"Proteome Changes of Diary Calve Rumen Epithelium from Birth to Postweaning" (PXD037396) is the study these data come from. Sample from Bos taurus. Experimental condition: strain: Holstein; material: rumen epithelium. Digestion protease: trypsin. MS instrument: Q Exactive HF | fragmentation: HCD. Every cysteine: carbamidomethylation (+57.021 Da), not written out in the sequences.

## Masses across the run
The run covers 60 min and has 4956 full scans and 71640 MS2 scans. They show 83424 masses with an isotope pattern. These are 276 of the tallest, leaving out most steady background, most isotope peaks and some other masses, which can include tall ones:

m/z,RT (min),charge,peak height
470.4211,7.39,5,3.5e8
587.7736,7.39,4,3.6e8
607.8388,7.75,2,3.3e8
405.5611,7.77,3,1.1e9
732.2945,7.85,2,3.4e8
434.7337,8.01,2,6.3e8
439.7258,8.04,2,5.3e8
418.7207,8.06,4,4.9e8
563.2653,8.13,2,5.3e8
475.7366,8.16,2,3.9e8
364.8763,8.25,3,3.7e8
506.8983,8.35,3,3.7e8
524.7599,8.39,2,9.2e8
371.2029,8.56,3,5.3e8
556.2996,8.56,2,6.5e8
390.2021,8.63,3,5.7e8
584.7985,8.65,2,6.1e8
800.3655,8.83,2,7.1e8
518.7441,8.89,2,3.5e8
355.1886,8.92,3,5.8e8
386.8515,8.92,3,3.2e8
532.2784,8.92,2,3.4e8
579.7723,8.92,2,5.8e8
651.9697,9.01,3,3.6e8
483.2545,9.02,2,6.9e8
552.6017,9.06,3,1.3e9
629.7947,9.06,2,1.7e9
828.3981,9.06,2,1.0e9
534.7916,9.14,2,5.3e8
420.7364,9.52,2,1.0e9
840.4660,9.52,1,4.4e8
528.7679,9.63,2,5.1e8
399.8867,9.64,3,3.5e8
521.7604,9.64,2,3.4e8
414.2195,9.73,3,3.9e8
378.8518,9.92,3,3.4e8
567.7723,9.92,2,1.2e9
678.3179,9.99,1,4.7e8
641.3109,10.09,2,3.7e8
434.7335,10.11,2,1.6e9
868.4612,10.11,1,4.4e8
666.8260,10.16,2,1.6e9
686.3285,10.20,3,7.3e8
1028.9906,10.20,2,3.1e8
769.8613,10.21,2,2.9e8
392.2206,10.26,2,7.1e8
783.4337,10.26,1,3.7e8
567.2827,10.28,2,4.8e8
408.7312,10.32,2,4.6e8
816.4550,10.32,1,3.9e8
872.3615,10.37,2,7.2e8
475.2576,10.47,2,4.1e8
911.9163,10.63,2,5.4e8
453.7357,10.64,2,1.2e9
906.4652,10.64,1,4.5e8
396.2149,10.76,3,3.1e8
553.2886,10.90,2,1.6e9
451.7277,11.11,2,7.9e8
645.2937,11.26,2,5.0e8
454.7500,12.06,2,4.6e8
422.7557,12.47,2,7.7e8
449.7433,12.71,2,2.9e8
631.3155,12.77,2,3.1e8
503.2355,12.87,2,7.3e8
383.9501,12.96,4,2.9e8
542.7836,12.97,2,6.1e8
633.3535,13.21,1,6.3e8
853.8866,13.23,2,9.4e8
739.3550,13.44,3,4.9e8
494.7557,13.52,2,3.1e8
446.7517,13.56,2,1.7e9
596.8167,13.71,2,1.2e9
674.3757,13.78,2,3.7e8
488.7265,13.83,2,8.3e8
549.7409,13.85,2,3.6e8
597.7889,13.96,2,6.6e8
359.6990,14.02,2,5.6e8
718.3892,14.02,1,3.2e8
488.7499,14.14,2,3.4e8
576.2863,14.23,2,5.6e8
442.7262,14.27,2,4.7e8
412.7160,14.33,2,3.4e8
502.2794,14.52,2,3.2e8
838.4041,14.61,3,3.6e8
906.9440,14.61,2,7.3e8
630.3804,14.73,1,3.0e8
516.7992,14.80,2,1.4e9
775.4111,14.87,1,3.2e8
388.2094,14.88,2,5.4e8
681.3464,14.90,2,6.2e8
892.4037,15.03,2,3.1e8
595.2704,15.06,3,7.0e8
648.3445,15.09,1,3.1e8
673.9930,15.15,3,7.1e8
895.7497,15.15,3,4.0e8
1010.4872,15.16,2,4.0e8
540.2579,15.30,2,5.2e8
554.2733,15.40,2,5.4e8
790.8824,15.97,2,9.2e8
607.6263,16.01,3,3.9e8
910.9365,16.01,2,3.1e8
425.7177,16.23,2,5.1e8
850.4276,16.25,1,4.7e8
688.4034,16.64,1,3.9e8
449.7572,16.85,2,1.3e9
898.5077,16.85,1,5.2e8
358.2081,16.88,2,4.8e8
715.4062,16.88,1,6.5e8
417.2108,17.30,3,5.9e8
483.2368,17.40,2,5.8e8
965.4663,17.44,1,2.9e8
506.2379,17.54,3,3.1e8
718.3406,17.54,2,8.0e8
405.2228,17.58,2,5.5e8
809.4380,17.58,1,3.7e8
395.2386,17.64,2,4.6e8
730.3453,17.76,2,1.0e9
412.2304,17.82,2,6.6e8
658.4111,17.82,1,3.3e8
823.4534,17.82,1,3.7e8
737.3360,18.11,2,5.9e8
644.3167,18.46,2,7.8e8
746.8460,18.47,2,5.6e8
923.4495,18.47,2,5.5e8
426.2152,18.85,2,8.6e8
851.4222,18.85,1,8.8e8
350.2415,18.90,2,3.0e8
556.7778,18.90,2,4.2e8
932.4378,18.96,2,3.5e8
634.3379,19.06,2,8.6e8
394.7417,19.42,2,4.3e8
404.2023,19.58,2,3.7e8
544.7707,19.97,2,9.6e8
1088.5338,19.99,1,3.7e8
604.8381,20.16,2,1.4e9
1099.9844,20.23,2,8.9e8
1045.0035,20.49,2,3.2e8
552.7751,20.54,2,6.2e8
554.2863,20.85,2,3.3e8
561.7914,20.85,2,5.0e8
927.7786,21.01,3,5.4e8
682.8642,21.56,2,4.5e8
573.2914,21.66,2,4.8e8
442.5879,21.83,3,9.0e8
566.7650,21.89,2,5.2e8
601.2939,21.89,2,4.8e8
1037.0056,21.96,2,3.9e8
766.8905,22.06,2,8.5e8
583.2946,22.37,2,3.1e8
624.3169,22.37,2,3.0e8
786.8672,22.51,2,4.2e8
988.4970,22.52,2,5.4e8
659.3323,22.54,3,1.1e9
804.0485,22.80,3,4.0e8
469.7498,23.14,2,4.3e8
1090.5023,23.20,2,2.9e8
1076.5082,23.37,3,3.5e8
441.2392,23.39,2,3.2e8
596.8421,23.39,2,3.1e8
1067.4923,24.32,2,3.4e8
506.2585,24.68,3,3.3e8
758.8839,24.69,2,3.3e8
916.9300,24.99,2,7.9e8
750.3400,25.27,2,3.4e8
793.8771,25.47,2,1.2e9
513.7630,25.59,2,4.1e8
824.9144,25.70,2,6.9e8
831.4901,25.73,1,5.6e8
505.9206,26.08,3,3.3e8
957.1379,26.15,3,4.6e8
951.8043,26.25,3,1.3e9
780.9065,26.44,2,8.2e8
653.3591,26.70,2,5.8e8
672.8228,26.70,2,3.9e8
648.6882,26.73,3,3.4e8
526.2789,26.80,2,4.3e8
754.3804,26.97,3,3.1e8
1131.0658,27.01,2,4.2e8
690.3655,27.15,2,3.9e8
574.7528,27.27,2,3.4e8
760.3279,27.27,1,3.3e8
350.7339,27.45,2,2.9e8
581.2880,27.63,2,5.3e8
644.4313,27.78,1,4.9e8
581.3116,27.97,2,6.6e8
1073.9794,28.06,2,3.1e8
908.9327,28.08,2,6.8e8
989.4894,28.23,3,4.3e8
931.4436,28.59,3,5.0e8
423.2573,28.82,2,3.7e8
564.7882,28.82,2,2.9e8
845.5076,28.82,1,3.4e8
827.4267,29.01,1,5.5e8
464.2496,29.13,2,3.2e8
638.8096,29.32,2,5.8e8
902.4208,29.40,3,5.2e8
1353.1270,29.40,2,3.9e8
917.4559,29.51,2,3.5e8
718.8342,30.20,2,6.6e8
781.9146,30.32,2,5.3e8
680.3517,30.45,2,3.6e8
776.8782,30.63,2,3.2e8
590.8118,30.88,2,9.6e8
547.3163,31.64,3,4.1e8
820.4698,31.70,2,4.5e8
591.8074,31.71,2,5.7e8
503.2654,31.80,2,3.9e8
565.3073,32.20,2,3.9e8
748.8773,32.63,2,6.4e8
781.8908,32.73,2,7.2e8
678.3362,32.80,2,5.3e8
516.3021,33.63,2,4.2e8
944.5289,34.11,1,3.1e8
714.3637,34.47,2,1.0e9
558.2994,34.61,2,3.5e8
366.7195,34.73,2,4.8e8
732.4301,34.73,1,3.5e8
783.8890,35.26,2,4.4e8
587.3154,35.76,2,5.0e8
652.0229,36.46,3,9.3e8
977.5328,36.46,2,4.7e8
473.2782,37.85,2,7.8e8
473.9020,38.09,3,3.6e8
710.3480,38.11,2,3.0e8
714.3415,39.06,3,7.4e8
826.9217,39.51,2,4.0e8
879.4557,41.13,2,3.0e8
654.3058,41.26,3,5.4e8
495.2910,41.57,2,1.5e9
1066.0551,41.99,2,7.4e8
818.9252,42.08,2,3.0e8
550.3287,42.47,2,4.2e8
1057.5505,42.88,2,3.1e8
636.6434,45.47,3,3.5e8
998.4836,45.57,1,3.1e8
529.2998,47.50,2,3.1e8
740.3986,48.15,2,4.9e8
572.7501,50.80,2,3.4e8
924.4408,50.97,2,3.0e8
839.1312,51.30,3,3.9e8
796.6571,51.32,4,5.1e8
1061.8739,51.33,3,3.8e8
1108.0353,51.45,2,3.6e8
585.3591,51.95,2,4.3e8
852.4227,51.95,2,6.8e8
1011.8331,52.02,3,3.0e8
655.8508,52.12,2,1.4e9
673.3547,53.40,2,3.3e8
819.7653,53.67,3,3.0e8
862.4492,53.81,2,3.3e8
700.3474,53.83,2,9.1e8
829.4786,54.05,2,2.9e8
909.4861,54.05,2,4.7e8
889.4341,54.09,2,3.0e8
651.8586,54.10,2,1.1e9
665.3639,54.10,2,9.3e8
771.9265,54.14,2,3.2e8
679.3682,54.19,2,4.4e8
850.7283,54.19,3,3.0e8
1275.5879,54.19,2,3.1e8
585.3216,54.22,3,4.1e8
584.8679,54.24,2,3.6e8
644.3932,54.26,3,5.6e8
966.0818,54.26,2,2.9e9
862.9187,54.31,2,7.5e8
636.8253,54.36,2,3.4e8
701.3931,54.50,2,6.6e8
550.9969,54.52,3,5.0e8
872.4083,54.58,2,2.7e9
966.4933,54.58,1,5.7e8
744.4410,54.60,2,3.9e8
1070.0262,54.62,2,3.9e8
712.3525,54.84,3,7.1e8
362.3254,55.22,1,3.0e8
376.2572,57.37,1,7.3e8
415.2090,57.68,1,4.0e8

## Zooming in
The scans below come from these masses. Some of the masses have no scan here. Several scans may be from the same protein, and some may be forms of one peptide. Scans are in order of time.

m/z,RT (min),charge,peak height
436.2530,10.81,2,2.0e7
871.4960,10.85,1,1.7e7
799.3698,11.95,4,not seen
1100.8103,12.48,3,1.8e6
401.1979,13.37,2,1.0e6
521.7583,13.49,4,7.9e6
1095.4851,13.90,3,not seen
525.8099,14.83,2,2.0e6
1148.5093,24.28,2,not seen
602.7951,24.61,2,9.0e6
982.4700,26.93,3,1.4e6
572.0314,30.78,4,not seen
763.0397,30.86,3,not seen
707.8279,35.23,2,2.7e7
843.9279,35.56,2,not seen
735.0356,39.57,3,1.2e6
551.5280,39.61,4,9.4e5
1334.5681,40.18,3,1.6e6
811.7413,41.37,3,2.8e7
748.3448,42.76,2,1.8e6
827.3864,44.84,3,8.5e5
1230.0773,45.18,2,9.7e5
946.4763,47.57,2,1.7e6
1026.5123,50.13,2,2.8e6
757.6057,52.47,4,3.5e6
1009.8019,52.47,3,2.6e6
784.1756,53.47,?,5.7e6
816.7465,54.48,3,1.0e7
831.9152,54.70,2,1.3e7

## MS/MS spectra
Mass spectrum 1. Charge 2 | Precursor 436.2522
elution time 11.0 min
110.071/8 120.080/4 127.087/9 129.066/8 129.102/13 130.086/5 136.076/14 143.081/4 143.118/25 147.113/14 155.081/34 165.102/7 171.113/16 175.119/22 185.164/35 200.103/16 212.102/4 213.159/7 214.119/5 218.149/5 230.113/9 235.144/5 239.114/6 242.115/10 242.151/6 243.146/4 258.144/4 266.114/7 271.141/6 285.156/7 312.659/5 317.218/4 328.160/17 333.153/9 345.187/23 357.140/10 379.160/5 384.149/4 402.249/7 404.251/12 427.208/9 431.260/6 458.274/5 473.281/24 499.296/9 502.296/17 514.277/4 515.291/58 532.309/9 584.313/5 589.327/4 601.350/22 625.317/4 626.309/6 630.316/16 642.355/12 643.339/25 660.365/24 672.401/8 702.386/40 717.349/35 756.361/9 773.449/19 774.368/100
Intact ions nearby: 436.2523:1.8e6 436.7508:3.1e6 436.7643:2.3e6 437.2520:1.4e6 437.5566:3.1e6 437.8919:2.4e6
Possible identities:
#1 GAAAVAAAAAK (strong)
From: a variant or close relative of Large ribosomal subunit protein eL14 (RPL14, Q3T0U2)
Interpreted peaks: [(502.296, "y6"), (200.103, "b3"), (147.113, "y1"), (129.102, "y1-H2O"), (672.401, "y8"), (129.066, "b2"), (271.141, "b4"), (431.260, "y5"), (130.086, "y1-NH3"), (218.149, "y2"), (243.146, "a4")]
Likely interfering peptide: VLQQSGLK (2+), giving b2 213.159, y3 317.218, y4 404.251, y5 532.309, y6 660.365, y7 773.449

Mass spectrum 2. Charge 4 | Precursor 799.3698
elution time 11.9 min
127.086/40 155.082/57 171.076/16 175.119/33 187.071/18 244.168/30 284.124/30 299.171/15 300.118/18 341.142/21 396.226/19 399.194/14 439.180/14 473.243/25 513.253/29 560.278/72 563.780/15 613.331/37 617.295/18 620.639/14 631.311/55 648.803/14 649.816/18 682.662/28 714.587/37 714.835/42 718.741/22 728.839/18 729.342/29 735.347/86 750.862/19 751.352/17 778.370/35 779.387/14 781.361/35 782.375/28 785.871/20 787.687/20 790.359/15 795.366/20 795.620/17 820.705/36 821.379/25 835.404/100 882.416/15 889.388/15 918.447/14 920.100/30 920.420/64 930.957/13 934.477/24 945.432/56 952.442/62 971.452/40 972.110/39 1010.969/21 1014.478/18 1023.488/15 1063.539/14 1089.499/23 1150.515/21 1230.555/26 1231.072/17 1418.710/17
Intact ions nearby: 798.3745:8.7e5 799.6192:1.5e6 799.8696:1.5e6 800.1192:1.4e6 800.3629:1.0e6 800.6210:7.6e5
Possible identities:
#1 GPEGPP[+15.9949]GKP[+15.9949]GEDGEP[+15.9949]GRNGKP[+15.9949]GEVGFAGSP[+15.9949]GAR (very weak)
From: Collagen type V alpha 2 chain (COL5A2, F1N2Y2), if the peptide is right
Interpreted peaks: [(835.404, "y9"), (560.278, "y6"), (155.082, "b2"), (631.311, "y7"), (127.086, "a2"), (778.370, "y8"), (175.119, "y1"), (284.124, "b3"), (934.477, "y10"), (341.142, "b4"), (1150.515, "b12"), (396.226, "internal PP[+15.9949]GK"), (300.118, "internal P[+15.9949]GE"), (617.295, "y13(2+)"), (1014.478, "y21-NH3(2+)"), (1418.710, "y15"), (299.171, "internal P[+15.9949]GK"), (889.388, "b10-NH3"), (399.194, "y4-NH3")]

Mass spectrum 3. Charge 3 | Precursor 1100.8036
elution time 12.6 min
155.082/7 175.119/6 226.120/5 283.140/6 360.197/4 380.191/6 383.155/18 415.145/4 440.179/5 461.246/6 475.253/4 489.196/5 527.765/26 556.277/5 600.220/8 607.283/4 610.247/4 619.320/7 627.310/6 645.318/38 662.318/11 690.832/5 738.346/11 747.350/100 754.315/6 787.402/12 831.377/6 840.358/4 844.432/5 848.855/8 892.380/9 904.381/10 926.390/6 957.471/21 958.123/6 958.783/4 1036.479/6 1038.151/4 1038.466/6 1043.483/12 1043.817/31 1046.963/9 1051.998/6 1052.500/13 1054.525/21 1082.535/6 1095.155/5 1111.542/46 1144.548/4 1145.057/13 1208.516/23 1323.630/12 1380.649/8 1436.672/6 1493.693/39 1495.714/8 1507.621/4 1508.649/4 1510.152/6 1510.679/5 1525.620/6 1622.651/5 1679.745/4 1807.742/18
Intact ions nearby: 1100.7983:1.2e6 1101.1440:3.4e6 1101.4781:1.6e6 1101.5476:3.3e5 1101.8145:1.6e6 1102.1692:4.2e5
Possible identities: unknown

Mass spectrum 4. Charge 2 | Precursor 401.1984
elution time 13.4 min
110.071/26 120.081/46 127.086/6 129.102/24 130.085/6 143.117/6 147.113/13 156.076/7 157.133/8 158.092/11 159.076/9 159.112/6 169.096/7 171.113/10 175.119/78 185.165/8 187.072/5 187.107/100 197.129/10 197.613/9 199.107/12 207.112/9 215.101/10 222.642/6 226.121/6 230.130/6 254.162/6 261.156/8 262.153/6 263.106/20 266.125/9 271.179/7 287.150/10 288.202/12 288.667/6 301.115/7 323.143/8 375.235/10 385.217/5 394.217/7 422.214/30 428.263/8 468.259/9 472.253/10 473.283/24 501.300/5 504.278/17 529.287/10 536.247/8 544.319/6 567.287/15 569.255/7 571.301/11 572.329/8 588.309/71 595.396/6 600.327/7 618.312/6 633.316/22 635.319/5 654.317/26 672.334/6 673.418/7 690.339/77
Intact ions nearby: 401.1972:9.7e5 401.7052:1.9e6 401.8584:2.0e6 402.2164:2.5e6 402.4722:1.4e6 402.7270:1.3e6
Possible identities: no confident match

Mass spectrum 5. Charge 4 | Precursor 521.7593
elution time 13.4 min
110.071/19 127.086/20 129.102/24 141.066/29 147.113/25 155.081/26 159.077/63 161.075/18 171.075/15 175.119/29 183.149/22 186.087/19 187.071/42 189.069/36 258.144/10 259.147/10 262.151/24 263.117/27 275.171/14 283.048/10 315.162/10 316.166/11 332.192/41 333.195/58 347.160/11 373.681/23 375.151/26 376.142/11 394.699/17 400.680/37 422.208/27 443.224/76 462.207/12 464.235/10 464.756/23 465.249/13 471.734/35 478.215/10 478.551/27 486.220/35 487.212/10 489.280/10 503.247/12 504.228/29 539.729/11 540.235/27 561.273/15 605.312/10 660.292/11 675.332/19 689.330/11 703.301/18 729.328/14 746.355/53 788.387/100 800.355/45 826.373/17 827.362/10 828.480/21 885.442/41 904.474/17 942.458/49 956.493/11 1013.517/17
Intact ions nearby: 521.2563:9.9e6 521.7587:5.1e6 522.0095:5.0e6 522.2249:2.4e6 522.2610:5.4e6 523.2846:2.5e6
Possible identities:
#1 GEP[+15.9949]GPHGVQGPIGPP[+15.9949]GEEGKR (very weak)
From: Collagen type V alpha 2 chain (COL5A2, F1N2Y2), if the peptide is right
Interpreted peaks: [(788.387, "y7"), (443.224, "y8(2+)"), (159.077, "a2"), (942.458, "y9"), (187.071, "b2"), (885.442, "y8"), (471.734, "y9(2+)"), (175.119, "y1"), (110.071, "imm(H)"), (394.699, "y7(2+)"), (561.273, "internal P[+15.9949]GPHGV"), (729.328, "b8-H2O"), (462.207, "internal P[+15.9949]GPHG"), (605.312, "y12(2+)"), (489.280, "y4")]

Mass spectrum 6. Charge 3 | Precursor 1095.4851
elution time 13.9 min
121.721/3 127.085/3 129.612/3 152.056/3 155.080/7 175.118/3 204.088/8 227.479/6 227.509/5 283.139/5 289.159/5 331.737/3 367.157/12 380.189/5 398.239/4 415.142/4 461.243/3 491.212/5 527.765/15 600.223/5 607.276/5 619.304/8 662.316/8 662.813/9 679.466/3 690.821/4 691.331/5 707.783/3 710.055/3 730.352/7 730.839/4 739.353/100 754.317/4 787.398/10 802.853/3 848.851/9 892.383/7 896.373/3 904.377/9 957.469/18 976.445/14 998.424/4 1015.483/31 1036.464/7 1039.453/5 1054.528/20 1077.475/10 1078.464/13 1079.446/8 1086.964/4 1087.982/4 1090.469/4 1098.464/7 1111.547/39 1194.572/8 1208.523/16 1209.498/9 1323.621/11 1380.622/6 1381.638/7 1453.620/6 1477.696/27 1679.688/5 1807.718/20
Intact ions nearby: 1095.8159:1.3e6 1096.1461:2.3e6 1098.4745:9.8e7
Possible identities: unidentified

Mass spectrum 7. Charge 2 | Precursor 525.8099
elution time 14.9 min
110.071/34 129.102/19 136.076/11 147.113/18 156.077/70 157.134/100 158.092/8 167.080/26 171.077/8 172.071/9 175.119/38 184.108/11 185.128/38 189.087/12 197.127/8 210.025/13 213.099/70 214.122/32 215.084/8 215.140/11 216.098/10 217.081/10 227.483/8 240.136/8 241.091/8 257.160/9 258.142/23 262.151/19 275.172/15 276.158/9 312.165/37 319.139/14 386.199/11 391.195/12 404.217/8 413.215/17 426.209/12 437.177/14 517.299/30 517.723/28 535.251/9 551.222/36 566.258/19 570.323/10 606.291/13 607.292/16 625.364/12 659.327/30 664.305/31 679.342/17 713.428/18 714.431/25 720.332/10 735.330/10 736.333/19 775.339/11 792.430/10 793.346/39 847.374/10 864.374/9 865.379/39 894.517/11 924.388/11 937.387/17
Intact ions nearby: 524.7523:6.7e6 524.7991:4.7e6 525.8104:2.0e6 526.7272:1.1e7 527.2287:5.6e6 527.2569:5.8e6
Possible identities:
#1 RGLLGPQGPR (weak)
From: Collagen type V alpha 2 chain (COL5A2, F1N2Y2), if the peptide is right
Interpreted peaks: [(175.119, "y1"), (312.165, "y3-NH3"), (517.299, "prec-NH3(2+)"), (894.517, "y9"), (158.092, "y1-NH3")]
Likely interfering peptide: QMELCESR (2+), giving y2 262.151, y3 391.195, y4 551.222, y5 664.305, y6 793.346, y7 924.388

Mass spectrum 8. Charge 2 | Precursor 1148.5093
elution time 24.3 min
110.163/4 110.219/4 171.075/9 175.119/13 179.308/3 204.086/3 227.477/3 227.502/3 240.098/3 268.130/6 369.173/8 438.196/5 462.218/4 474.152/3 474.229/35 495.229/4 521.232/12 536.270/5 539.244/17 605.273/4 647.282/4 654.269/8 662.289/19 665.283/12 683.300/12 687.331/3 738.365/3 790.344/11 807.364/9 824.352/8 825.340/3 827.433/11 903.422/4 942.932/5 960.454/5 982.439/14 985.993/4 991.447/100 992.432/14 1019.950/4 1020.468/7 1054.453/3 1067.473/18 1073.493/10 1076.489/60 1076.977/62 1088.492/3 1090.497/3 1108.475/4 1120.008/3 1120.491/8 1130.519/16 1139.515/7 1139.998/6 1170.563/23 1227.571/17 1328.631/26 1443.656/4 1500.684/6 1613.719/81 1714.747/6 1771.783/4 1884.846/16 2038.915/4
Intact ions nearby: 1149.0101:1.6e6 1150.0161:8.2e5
Possible identities:
#1 GSP[+15.9949]GPP[+15.9949]GTP[+15.9949]GDTGPP[+15.9949]GLQGMP[+15.9949]GER (moderate)
From: Collagen type V alpha 2 chain (COL5A2, F1N2Y2), if the peptide is right
Interpreted peaks: [(991.447, "y20(2+)"), (1613.719, "y16"), (1076.489, "y22(2+)"), (474.229, "y4"), (1328.631, "y13"), (1170.563, "y11"), (662.289, "y6"), (1067.473, "y22-H2O(2+)"), (1227.571, "y12"), (539.244, "internal P[+15.9949]GPP[+15.9949]GT"), (1884.846, "y19"), (982.439, "y20-H2O(2+)"), (175.119, "y1"), (665.283, "b8-H2O"), (683.300, "b8"), (790.344, "y7"), (1073.493, "y10"), (171.075, "internal P[+15.9949]G"), (807.364, "y16(2+)"), (1139.515, "prec-H2O(2+)"), (1139.998, "prec-NH3(2+)"), (1714.747, "y17"), (268.130, "internal P[+15.9949]GP"), (1500.684, "y15"), (438.196, "internal P[+15.9949]GPP[+15.9949]G"), (942.932, "y19(2+)"), (960.454, "y9"), (1019.950, "y21(2+)"), (1771.783, "y18"), (1443.656, "y14"), (1108.475, "b13-H2O"), (2038.915, "y21"), (605.273, "y5"), (903.422, "y8"), (240.098, "b3-H2O"), (1120.008, "y23(2+)")]

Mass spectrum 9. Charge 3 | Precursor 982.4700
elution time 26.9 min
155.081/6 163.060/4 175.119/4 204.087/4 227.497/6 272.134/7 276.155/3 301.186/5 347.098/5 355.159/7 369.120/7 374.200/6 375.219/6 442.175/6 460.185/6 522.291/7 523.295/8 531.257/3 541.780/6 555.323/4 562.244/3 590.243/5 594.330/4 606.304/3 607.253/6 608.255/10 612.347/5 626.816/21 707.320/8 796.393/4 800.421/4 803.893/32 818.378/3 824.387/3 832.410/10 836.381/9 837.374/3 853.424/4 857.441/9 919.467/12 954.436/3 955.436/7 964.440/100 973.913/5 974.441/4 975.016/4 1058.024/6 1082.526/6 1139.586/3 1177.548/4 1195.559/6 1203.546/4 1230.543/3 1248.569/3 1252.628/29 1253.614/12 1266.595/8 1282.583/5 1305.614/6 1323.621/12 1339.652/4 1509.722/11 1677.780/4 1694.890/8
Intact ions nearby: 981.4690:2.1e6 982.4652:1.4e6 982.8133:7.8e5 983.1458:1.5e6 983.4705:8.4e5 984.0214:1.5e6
Possible identities:
#1 GP[+15.9949]TGSP[+15.9949]GTSGPPGLAGP[+15.9949]P[+15.9949]GSP[+15.9949]GPQGSTGP[+15.9949]PGIR (very weak)
#2 GPTGSP[+15.9949]GTSGP[+15.9949]PGLAGP[+15.9949]P[+15.9949]GSP[+15.9949]GPQGSTGP[+15.9949]PGIR (very weak)
#3 GPTGSPGTSGP[+15.9949]P[+15.9949]GLAGP[+15.9949]P[+15.9949]GSP[+15.9949]GPQGSTGP[+15.9949]PGIR (very weak)
The doubt is over which residue is modified.
From: Collagen type V alpha 2 chain (COL5A2, F1N2Y2), if the peptide is right
Interpreted peaks for the leading candidate: [(1252.628, "y13"), (626.816, "y13(2+)"), (1323.621, "b16"), (1509.722, "y16"), (857.441, "y9"), (1266.595, "b15"), (355.159, "internal AGP[+15.9949]P[+15.9949]"), (1305.614, "b16-H2O"), (541.780, "y11(2+)"), (1058.024, "y23(2+)"), (1195.559, "b14"), (612.347, "y6"), (555.323, "y5"), (175.119, "y1"), (800.421, "y8"), (1339.652, "y14"), (1177.548, "b14-H2O"), (1139.586, "y12"), (1248.569, "b15-H2O")]

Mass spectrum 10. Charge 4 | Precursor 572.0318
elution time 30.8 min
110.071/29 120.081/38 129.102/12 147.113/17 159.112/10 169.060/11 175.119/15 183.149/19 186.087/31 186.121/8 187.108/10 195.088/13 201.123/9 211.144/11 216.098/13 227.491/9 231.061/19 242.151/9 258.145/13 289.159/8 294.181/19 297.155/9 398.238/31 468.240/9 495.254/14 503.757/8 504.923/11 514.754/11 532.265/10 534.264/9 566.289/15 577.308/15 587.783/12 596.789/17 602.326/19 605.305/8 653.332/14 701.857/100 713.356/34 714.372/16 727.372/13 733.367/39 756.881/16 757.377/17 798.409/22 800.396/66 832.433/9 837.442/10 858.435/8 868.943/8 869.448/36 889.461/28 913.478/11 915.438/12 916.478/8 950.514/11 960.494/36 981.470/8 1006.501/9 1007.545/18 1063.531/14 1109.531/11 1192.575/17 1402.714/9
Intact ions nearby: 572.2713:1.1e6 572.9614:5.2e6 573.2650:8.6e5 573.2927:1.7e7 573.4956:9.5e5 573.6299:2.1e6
Possible identities:
#1 FCQLHSSGARPPAPAMPGFTR (strong)
From: Latent-transforming growth factor beta-binding protein 4 (LTBP4, A0AAA9T4E5)
Interpreted peaks: [(800.396, "y16(2+)"), (120.081, "imm(F)"), (713.356, "y20(3+)"), (110.071, "imm(H)"), (757.377, "y15(2+) 13C"), (756.881, "y15(2+)"), (175.119, "y1"), (577.308, "y5"), (495.254, "y19(4+)"), (216.098, "internal SGA"), (504.923, "y15(3+)"), (916.478, "y18-H2O(2+)"), (858.435, "y8-H2O"), (868.943, "y17(2+)"), (289.159, "y5(2+)")]

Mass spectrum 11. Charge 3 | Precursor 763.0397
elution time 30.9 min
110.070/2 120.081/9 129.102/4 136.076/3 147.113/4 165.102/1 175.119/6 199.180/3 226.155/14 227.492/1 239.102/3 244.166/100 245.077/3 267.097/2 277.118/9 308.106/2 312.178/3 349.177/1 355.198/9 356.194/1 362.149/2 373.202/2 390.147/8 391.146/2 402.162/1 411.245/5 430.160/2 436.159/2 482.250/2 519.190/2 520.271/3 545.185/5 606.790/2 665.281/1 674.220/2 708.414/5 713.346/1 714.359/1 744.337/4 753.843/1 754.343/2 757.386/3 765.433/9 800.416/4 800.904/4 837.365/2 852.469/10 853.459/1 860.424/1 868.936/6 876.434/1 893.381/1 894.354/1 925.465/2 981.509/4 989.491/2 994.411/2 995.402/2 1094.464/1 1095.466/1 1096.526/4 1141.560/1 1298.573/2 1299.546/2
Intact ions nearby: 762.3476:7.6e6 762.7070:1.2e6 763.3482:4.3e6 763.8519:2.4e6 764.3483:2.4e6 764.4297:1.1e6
Possible identities:
#1 FCQLHSSGARPPAPAMPGFTR with an M+2 precursor (moderate)
From: Latent-transforming growth factor beta-binding protein 4 (LTBP4, A0AAA9T4E5), if the peptide is right
Interpreted peaks: [(120.081, "imm(F)"), (175.119, "y1"), (868.936, "y17(2+)"), (800.416, "y16(2+)"), (308.106, "b2"), (110.070, "imm(H)"), (925.465, "y18(2+)"), (436.159, "b3"), (989.491, "y19(2+)"), (1141.560, "y11"), (876.434, "y8"), (860.424, "y17-NH3(2+)"), (713.346, "y20(3+)")]

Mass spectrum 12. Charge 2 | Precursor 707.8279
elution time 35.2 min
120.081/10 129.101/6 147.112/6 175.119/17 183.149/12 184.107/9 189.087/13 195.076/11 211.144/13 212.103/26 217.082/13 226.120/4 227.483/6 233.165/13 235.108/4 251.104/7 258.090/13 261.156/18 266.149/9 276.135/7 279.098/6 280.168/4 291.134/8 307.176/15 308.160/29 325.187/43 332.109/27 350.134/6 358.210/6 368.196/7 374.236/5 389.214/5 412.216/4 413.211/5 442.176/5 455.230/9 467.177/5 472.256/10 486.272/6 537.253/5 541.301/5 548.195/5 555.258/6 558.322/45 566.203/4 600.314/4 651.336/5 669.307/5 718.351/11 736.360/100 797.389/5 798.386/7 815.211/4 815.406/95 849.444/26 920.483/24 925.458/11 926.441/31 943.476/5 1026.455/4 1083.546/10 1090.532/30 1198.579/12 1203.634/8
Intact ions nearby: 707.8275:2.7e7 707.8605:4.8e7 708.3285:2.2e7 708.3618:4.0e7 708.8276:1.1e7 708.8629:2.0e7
Possible identities:
#1 SEDYALPSYVDR (very strong)
From: Cytochrome c oxidase subunit 4 isoform 1, mitochondrial (COX4I1, P00423)
Interpreted peaks: [(736.360, "y6"), (332.109, "b3"), (849.444, "y7"), (920.483, "y8"), (175.119, "y1"), (217.082, "b2"), (189.087, "a2"), (1198.579, "y10"), (718.351, "y6-H2O"), (1083.546, "y9"), (350.134, "internal DYA"), (548.195, "b5-H2O"), (389.214, "y3"), (566.203, "b5")]
Likely interfering peptide: NPLFQPCPSLNK (2+), giving y1 147.112, b2 212.103, y2 261.156, b3 325.187, y3 374.236, b4 472.256, y5 558.322, b5 600.314, y7 815.406, y9 1090.532

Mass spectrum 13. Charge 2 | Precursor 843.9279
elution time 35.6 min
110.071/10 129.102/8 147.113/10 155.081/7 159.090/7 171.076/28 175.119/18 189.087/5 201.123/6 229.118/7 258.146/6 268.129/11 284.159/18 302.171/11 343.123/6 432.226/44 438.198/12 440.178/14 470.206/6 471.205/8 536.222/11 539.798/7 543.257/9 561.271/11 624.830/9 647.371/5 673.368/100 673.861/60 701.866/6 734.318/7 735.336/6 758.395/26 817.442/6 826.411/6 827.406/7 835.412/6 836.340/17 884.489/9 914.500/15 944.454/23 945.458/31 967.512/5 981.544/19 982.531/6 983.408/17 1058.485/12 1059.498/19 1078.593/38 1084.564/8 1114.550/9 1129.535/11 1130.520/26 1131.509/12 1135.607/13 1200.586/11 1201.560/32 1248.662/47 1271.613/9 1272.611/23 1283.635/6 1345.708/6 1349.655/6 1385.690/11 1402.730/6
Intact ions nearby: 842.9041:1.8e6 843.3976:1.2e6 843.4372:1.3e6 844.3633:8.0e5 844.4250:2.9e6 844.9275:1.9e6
Possible identities:
#1 TSILAAAN[+0.9840]PISGHYDR (strong)
From: DNA replication licensing factor MCM6 (MCM6, Q2KIZ8)
Interpreted peaks: [(1201.560, "y11"), (171.076, "b2-H2O"), (1130.520, "y10"), (1272.611, "y12"), (944.454, "y8"), (1059.498, "y9"), (175.119, "y1"), (284.159, "b3-H2O"), (302.171, "b3"), (1385.690, "y13"), (110.071, "imm(H)"), (734.318, "y6"), (258.146, "internal ISG"), (835.412, "prec-NH3(2+)"), (189.087, "b2")]

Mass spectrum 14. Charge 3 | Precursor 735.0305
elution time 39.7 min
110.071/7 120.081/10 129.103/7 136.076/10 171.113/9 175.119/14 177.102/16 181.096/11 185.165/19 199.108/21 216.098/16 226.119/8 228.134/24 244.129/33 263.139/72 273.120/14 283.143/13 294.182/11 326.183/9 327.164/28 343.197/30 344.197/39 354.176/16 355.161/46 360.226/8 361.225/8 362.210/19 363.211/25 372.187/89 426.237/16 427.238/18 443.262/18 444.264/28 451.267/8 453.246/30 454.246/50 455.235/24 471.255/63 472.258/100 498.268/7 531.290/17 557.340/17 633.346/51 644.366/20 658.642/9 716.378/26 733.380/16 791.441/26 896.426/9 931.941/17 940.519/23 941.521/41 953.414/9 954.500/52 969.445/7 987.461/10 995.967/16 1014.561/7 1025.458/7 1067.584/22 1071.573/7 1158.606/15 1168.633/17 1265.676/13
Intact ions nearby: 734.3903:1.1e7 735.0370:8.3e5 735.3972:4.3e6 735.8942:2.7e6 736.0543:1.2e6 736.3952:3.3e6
Possible identities:
#1 LVQAEYWHDPIREDIYR (strong)
From: Palmitoyl-protein thioesterase 1 (PPT1, P45478)
Interpreted peaks: [(185.165, "a2"), (531.290, "y8(2+)"), (931.941, "y14(2+)"), (995.967, "y15(2+)"), (175.119, "y1"), (987.461, "y15-NH3(2+)"), (136.076, "imm(Y)"), (896.426, "y13(2+)"), (451.267, "y3"), (110.071, "imm(H)")]

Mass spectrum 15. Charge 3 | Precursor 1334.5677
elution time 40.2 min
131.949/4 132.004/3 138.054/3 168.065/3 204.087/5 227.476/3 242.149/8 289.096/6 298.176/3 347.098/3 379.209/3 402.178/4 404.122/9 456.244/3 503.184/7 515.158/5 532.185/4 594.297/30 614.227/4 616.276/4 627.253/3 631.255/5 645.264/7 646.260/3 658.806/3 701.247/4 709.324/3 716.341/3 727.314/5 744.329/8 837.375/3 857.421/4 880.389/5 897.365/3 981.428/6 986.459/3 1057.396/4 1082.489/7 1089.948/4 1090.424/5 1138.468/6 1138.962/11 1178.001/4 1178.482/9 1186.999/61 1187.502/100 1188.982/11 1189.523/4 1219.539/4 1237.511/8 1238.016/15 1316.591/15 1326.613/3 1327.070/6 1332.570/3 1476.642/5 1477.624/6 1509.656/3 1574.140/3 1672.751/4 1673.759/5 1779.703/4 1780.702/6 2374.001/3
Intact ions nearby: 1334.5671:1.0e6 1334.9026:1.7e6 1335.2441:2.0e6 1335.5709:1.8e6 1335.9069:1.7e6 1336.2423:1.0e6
Possible identities:
#1 IQCQDVLECADPVTPPGECCPVCPHTTGGGN[+0.9840]TNFGR (very strong)
From: Collagen type V alpha 2 chain (COL5A2, F1N2Y2)
Interpreted peaks: [(1187.502, "y22(2+) 13C"), (1186.999, "y22(2+)"), (594.297, "y5"), (1316.591, "y13"), (1238.016, "y23(2+) 13C"), (1138.962, "y21(2+) 13C"), (1178.482, "y22-NH3(2+)"), (404.122, "internal CQD"), (744.329, "b6"), (1237.511, "y23(2+)"), (242.149, "b2"), (645.264, "b5"), (1082.489, "y11"), (289.096, "internal QC"), (1138.468, "y21(2+)"), (981.428, "y10"), (1327.070, "y25-NH3(2+)"), (1476.642, "y14"), (1673.759, "y16 13C"), (880.389, "y9"), (727.314, "b6-NH3"), (1089.948, "y20(2+)"), (1672.751, "y16"), (1178.001, "y22-H2O(2+)"), (1219.539, "y12"), (402.178, "b3"), (857.421, "b7"), (379.209, "y3"), (1332.570, "b11"), (716.341, "a6"), (986.459, "b8"), (298.176, "internal PVT"), (709.324, "y6"), (456.244, "internal QDVL"), (627.253, "b5-H2O"), (658.806, "y13(2+)")]

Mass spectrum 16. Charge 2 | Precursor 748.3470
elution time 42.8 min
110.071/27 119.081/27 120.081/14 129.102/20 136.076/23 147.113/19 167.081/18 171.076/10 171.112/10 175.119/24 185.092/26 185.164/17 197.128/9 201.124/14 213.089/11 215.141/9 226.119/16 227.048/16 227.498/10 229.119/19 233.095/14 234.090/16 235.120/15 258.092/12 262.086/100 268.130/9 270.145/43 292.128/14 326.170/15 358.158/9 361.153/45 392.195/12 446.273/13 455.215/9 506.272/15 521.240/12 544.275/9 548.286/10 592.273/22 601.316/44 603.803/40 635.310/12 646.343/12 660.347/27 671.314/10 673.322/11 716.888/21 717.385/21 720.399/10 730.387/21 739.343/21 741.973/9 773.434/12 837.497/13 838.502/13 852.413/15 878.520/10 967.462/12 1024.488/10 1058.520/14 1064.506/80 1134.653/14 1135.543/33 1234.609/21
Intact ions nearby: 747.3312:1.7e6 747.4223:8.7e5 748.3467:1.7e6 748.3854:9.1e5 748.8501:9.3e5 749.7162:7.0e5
Possible identities:
#1 TCVAPDIFAENMK (very strong)
From: Hydroxymethylglutaryl-CoA synthase (HMGCS1, F6RJG0)
Interpreted peaks: [(262.086, "b2"), (1064.506, "y9"), (361.153, "b3"), (1135.543, "y10"), (592.273, "y5"), (739.343, "y6"), (1234.609, "y11"), (129.102, "y1-H2O"), (147.113, "y1"), (234.090, "a2"), (326.170, "internal PDI"), (120.081, "imm(F)"), (392.195, "y3"), (521.240, "y4"), (967.462, "y8"), (673.322, "internal PDIFAE"), (544.275, "internal PDIFA")]

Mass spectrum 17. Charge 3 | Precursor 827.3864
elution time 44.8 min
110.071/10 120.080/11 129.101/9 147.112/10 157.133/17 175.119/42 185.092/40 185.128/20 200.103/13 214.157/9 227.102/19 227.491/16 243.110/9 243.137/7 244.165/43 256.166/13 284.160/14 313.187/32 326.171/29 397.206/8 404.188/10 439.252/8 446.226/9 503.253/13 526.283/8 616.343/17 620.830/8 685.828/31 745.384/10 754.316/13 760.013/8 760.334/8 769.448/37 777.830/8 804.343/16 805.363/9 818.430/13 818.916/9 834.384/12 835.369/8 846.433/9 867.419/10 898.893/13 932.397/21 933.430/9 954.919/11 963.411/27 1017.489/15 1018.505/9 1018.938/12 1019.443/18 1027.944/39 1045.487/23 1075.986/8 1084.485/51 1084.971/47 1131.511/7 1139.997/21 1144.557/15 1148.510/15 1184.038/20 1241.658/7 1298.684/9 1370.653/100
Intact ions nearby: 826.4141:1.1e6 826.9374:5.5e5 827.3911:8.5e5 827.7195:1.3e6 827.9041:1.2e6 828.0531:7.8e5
Possible identities:
#1 IAQLEEELEEEQGNTELVNDR, carrying a sodium ion in place of a proton (+21.982 Da) at an undetermined site (strong)
From: Myosin-9 (MYH9, F1MQ37)
Interpreted peaks: [(1084.485, "y18(2+)"), (175.119, "y1"), (1027.944, "y17(2+)"), (313.187, "b3"), (963.411, "y16(2+)"), (1139.997, "y19-NH3(2+)"), (185.128, "b2"), (1184.038, "y20(2+)"), (1019.443, "y17-NH3(2+)"), (157.133, "a2"), (616.343, "y5"), (1148.510, "y19(2+)"), (1017.489, "y9"), (898.893, "y15(2+)"), (503.253, "y4"), (834.384, "y14(2+)"), (1018.938, "y17-H2O(2+)"), (954.919, "y16-NH3(2+)"), (745.384, "y6"), (404.188, "y3"), (846.433, "y7"), (777.830, "y13(2+)"), (1075.986, "y18-NH3(2+)")]

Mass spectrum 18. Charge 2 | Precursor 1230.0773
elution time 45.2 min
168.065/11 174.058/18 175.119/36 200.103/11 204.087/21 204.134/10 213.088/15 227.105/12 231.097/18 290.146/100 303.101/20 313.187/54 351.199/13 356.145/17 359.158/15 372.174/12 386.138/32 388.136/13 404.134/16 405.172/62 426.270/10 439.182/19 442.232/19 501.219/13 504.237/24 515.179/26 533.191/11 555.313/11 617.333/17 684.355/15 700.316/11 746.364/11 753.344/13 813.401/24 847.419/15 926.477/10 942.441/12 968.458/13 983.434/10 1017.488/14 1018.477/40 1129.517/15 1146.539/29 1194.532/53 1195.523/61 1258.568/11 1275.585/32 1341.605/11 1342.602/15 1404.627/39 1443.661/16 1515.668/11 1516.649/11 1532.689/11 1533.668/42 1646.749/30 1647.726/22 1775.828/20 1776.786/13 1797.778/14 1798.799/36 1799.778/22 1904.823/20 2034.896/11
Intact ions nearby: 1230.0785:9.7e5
Possible identities:
#1 IAQLEEELEEEQGNTELVN[+0.9840]DR (very strong)
From: Myosin-9 (MYH9, F1MQ37)
Interpreted peaks: [(290.146, "y2"), (405.172, "y3"), (313.187, "b3"), (1533.668, "y13"), (1018.477, "y9"), (1404.627, "y12"), (175.119, "y1"), (1275.585, "y11"), (1646.749, "y14"), (1146.539, "y10"), (813.401, "b7"), (504.237, "y4"), (1904.823, "y16"), (442.232, "internal AQLE"), (231.097, "internal TE"), (617.333, "y5"), (1129.517, "y10-NH3"), (684.355, "b6"), (847.419, "y7"), (213.088, "internal TE-H2O"), (501.219, "internal LEEE"), (388.136, "internal EEE"), (372.174, "internal LEE"), (200.103, "internal AQ"), (1515.668, "y13-H2O"), (555.313, "b5"), (1258.568, "y11-NH3"), (1516.649, "y13-NH3"), (746.364, "y6"), (926.477, "b8"), (426.270, "b4")]

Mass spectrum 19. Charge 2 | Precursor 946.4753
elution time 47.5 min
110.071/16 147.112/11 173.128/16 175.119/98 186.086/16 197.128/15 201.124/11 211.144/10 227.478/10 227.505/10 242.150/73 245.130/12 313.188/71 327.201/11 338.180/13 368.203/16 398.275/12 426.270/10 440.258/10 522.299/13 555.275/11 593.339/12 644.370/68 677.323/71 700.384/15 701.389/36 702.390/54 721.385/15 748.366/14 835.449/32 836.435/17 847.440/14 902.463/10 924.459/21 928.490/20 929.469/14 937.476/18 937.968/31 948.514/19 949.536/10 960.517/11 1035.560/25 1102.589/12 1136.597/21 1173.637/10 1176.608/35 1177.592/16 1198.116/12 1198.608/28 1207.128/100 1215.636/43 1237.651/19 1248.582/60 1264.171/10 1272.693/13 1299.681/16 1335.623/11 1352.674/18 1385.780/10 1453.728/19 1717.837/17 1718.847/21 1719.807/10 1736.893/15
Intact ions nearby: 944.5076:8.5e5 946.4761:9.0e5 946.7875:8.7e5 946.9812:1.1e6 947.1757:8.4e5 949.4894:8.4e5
Possible identities: no confident match

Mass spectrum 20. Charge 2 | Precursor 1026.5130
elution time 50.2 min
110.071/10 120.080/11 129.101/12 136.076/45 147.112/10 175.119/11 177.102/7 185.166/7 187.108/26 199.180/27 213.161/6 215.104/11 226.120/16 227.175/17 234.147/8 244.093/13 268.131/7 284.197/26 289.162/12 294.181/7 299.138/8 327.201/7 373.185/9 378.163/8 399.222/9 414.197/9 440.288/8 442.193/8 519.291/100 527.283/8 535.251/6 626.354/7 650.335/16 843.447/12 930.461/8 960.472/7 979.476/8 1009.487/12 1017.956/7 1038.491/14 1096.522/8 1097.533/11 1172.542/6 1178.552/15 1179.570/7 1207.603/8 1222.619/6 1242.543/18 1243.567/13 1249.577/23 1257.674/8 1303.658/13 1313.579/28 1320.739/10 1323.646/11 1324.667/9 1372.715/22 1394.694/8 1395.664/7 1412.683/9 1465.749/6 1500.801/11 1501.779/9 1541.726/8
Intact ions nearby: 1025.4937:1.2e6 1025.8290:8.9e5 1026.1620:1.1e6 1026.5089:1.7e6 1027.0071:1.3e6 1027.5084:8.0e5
Possible identities:
#1 IIGLDQVAGM[+15.9949]SETAMPGAFK (very strong)
From: Myosin-9 (MYH9, F1MQ37)
Interpreted peaks: [(519.291, "y5"), (1313.579, "y13"), (199.180, "a2"), (284.197, "b3"), (1242.543, "y12"), (227.175, "b2"), (226.120, "internal PGA"), (650.335, "y6"), (1178.552, "y12-CH4SO"), (1038.491, "y10"), (129.101, "y1-H2O"), (120.080, "imm(F)"), (147.112, "y1"), (373.185, "internal PGAF"), (399.222, "internal IGLD"), (414.197, "internal GLDQ"), (294.181, "y2")]

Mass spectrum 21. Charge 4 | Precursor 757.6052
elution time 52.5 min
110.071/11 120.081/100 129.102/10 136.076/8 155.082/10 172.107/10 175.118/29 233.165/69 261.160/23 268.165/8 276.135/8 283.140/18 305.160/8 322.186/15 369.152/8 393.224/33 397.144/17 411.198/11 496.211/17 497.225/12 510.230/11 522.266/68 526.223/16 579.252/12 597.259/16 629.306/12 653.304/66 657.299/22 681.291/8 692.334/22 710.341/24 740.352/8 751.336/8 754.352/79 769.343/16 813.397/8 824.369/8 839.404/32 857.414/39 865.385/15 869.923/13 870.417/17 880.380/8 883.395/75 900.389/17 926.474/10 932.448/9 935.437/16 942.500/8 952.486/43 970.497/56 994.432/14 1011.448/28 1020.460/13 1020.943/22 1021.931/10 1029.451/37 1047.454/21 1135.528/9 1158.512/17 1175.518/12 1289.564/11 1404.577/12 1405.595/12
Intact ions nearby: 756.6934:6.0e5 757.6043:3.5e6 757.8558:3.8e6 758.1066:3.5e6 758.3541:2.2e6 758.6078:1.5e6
Possible identities:
#1 FLSN[+0.9840]GHVTIPGQQDKDMFQETMEAFR (strong)
From: Myosin-9 (MYH9, F1MQ37)
Interpreted peaks: [(120.081, "imm(F)"), (754.352, "y6"), (883.395, "y7"), (233.165, "a2"), (522.266, "y4"), (653.304, "y5"), (970.497, "b9"), (952.486, "b9-H2O"), (857.414, "b8"), (1029.451, "y17(2+)"), (393.224, "y3"), (839.404, "b8-H2O"), (175.118, "y1"), (1011.448, "y8"), (261.160, "b2"), (657.299, "b6"), (1020.943, "y17-NH3(2+)"), (283.140, "internal PGQ"), (1158.512, "y9"), (397.144, "internal SN[+0.9840]GH"), (526.223, "internal PGQQD"), (935.437, "b17(2+)"), (865.385, "y7-H2O"), (322.186, "y2"), (994.432, "y8-NH3"), (1020.460, "y17-H2O(2+)"), (869.923, "b16(2+)"), (497.225, "y8-H2O(2+)"), (1404.577, "y11"), (629.306, "a6"), (1289.564, "y10"), (110.071, "imm(H)"), (411.198, "internal PGQQ"), (155.082, "internal PG"), (942.500, "a9"), (305.160, "y2-NH3"), (276.135, "internal FQ"), (824.369, "y13(2+)"), (268.165, "internal IPG")]

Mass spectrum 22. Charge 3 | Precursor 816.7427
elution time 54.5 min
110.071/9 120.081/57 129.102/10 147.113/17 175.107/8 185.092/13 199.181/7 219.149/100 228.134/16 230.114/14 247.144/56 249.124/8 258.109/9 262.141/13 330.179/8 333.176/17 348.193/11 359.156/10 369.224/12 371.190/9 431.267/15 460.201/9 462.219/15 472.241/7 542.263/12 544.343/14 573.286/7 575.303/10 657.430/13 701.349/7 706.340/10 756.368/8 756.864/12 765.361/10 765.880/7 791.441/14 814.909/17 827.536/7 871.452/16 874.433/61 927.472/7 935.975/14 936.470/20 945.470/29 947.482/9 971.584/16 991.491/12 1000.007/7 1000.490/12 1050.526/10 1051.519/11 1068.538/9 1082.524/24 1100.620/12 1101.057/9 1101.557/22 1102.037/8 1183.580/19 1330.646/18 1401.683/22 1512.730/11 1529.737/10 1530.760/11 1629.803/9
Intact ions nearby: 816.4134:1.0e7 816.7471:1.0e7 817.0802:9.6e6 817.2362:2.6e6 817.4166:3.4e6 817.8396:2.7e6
Possible identities:
#1 VFTTQELVQAFTHAPAMLEADK with an M+1 precursor (strong)
#2 VFTTQ[+0.9840]ELVQAFTHAPAMLEADK (very weak)
A deamidated peptide is hard to tell from a heavier isotope of the unmodified one.
From: Activator of 90 kDa heat shock protein ATPase homolog 1 (AHSA1, Q3T0G3)
Interpreted peaks for the leading candidate: [(219.149, "a2"), (874.433, "y8"), (120.081, "imm(F)"), (247.144, "b2"), (945.470, "y9"), (1082.524, "y10"), (1401.683, "y13"), (1101.557, "y20(2+) 13C"), (936.470, "y17(2+) 13C"), (1183.580, "y11"), (1330.646, "y12"), (333.176, "y3"), (814.909, "y15(2+)"), (147.113, "y1"), (228.134, "internal VQ"), (871.452, "b16(2+)"), (462.219, "y4"), (230.114, "internal TQ"), (935.975, "y17(2+)"), (262.141, "y2"), (991.491, "y18-NH3(2+)"), (756.864, "y14-NH3(2+)"), (542.263, "internal PAMLE"), (348.193, "b3"), (1512.730, "y14-NH3"), (359.156, "internal TQE"), (1050.526, "y19(2+)"), (575.303, "y5"), (1529.737, "y14"), (129.102, "y1-H2O"), (706.340, "b6"), (258.109, "internal QE"), (460.201, "internal TTQE"), (110.071, "imm(H)"), (371.190, "internal QEL"), (1101.057, "y20(2+)"), (756.368, "y14-H2O(2+)"), (249.124, "internal FT"), (330.179, "b3-H2O"), (1000.007, "y18(2+)"), (701.349, "y13(2+)"), (472.241, "internal TQEL"), (927.472, "y9-H2O")]

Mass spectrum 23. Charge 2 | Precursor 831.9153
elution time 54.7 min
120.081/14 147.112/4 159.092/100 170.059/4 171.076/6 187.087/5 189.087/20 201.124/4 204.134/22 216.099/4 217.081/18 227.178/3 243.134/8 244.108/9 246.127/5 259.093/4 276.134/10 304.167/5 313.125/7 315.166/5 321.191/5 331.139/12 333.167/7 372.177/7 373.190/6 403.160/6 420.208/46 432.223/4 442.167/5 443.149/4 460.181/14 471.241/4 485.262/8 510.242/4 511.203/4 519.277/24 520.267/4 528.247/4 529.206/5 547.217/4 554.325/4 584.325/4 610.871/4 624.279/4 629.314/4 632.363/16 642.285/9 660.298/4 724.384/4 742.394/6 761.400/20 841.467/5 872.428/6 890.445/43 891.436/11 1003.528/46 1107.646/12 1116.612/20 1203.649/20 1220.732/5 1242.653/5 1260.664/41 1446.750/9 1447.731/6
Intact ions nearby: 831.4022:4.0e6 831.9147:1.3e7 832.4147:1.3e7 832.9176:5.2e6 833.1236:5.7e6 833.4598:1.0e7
Possible identities:
#1 SEWGSLLEELVSEGK (very strong)
From: ATP-dependent 6-phosphofructokinase, liver type (PFKL, A1A4J1)
Interpreted peaks: [(159.092, "imm(W)"), (420.208, "y4"), (1003.528, "y9"), (890.445, "y8"), (1260.664, "y12"), (519.277, "y5"), (204.134, "y2"), (1203.649, "y11"), (189.087, "a2"), (1116.612, "y10"), (761.400, "y7"), (217.081, "b2"), (632.363, "y6"), (460.181, "b4"), (331.139, "internal WGS"), (1446.750, "y13"), (642.285, "b6-H2O"), (244.108, "internal WG"), (243.134, "internal LE"), (485.262, "internal LLEE"), (372.177, "internal LEE"), (872.428, "y8-H2O"), (403.160, "b3"), (1242.653, "y12-H2O"), (529.206, "b5-H2O"), (315.166, "y3-H2O"), (442.167, "b4-H2O"), (147.112, "y1"), (201.124, "internal SL"), (547.217, "b5"), (259.093, "internal EE"), (471.241, "internal EELV"), (660.298, "b6")]

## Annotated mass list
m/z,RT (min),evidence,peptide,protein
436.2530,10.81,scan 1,GAAAVAAAAAK,a variant or close relative of RPL14
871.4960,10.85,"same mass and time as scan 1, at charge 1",GAAAVAAAAAK,a variant or close relative of RPL14
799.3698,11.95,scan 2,GPEGPP[+15.9949]GKP[+15.9949]GEDGEP[+15.9949]GRNGKP[+15.9949]GEVGFAGSP[+15.9949]GAR (only a guess),"COL5A2, if the peptide is right"
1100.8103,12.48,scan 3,unassigned,-
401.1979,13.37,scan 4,unassigned,-
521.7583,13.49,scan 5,GEP[+15.9949]GPHGVQGPIGPP[+15.9949]GEEGKR (only a guess),"COL5A2, if the peptide is right"
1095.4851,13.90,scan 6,unassigned,-
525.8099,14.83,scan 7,RGLLGPQGPR (uncertain),"COL5A2, if the peptide is right"
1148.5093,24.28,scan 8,GSP[+15.9949]GPP[+15.9949]GTP[+15.9949]GDTGPP[+15.9949]GLQGMP[+15.9949]GER (uncertain),"COL5A2, if the peptide is right"
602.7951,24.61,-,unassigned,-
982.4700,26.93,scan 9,GP[+15.9949]TGSP[+15.9949]GTSGPPGLAGP[+15.9949]P[+15.9949]GSP[+15.9949]GPQGSTGP[+15.9949]PGIR (only a guess),"COL5A2, if the peptide is right"
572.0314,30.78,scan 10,FCQLHSSGARPPAPAMPGFTR,LTBP4
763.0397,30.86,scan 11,FCQLHSSGARPPAPAMPGFTR with an M+2 precursor (uncertain),"LTBP4, if the peptide is right"
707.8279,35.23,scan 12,SEDYALPSYVDR,COX4I1
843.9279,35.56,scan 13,TSILAAAN[+0.9840]PISGHYDR,MCM6
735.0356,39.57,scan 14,LVQAEYWHDPIREDIYR,PPT1
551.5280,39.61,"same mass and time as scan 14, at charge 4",LVQAEYWHDPIREDIYR,PPT1
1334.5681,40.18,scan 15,IQCQDVLECADPVTPPGECCPVCPHTTGGGN[+0.9840]TNFGR,COL5A2
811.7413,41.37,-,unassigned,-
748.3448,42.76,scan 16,TCVAPDIFAENMK,HMGCS1
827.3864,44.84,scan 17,"IAQLEEELEEEQGNTELVNDR and a sodium ion in place of a proton (+21.982 Da), position not fixed by the fragments",MYH9
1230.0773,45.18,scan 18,IAQLEEELEEEQGNTELVN[+0.9840]DR,MYH9
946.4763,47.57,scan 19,unassigned,-
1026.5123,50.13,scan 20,IIGLDQVAGM[+15.9949]SETAMPGAFK,MYH9
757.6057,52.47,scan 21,FLSN[+0.9840]GHVTIPGQQDKDMFQETMEAFR,MYH9
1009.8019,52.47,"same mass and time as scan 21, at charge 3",FLSN[+0.9840]GHVTIPGQQDKDMFQETMEAFR,MYH9
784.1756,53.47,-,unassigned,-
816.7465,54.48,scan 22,VFTTQELVQAFTHAPAMLEADK with an M+1 precursor,AHSA1
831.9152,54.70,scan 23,SEWGSLLEELVSEGK,PFKL

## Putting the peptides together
- Scans 17, 18, 20 and 21: 3 peptides of Myosin-9 (MYH9, F1MQ37). These scans cover residues 302-327, 618-637 and 1731-1751 of its 1965 residues.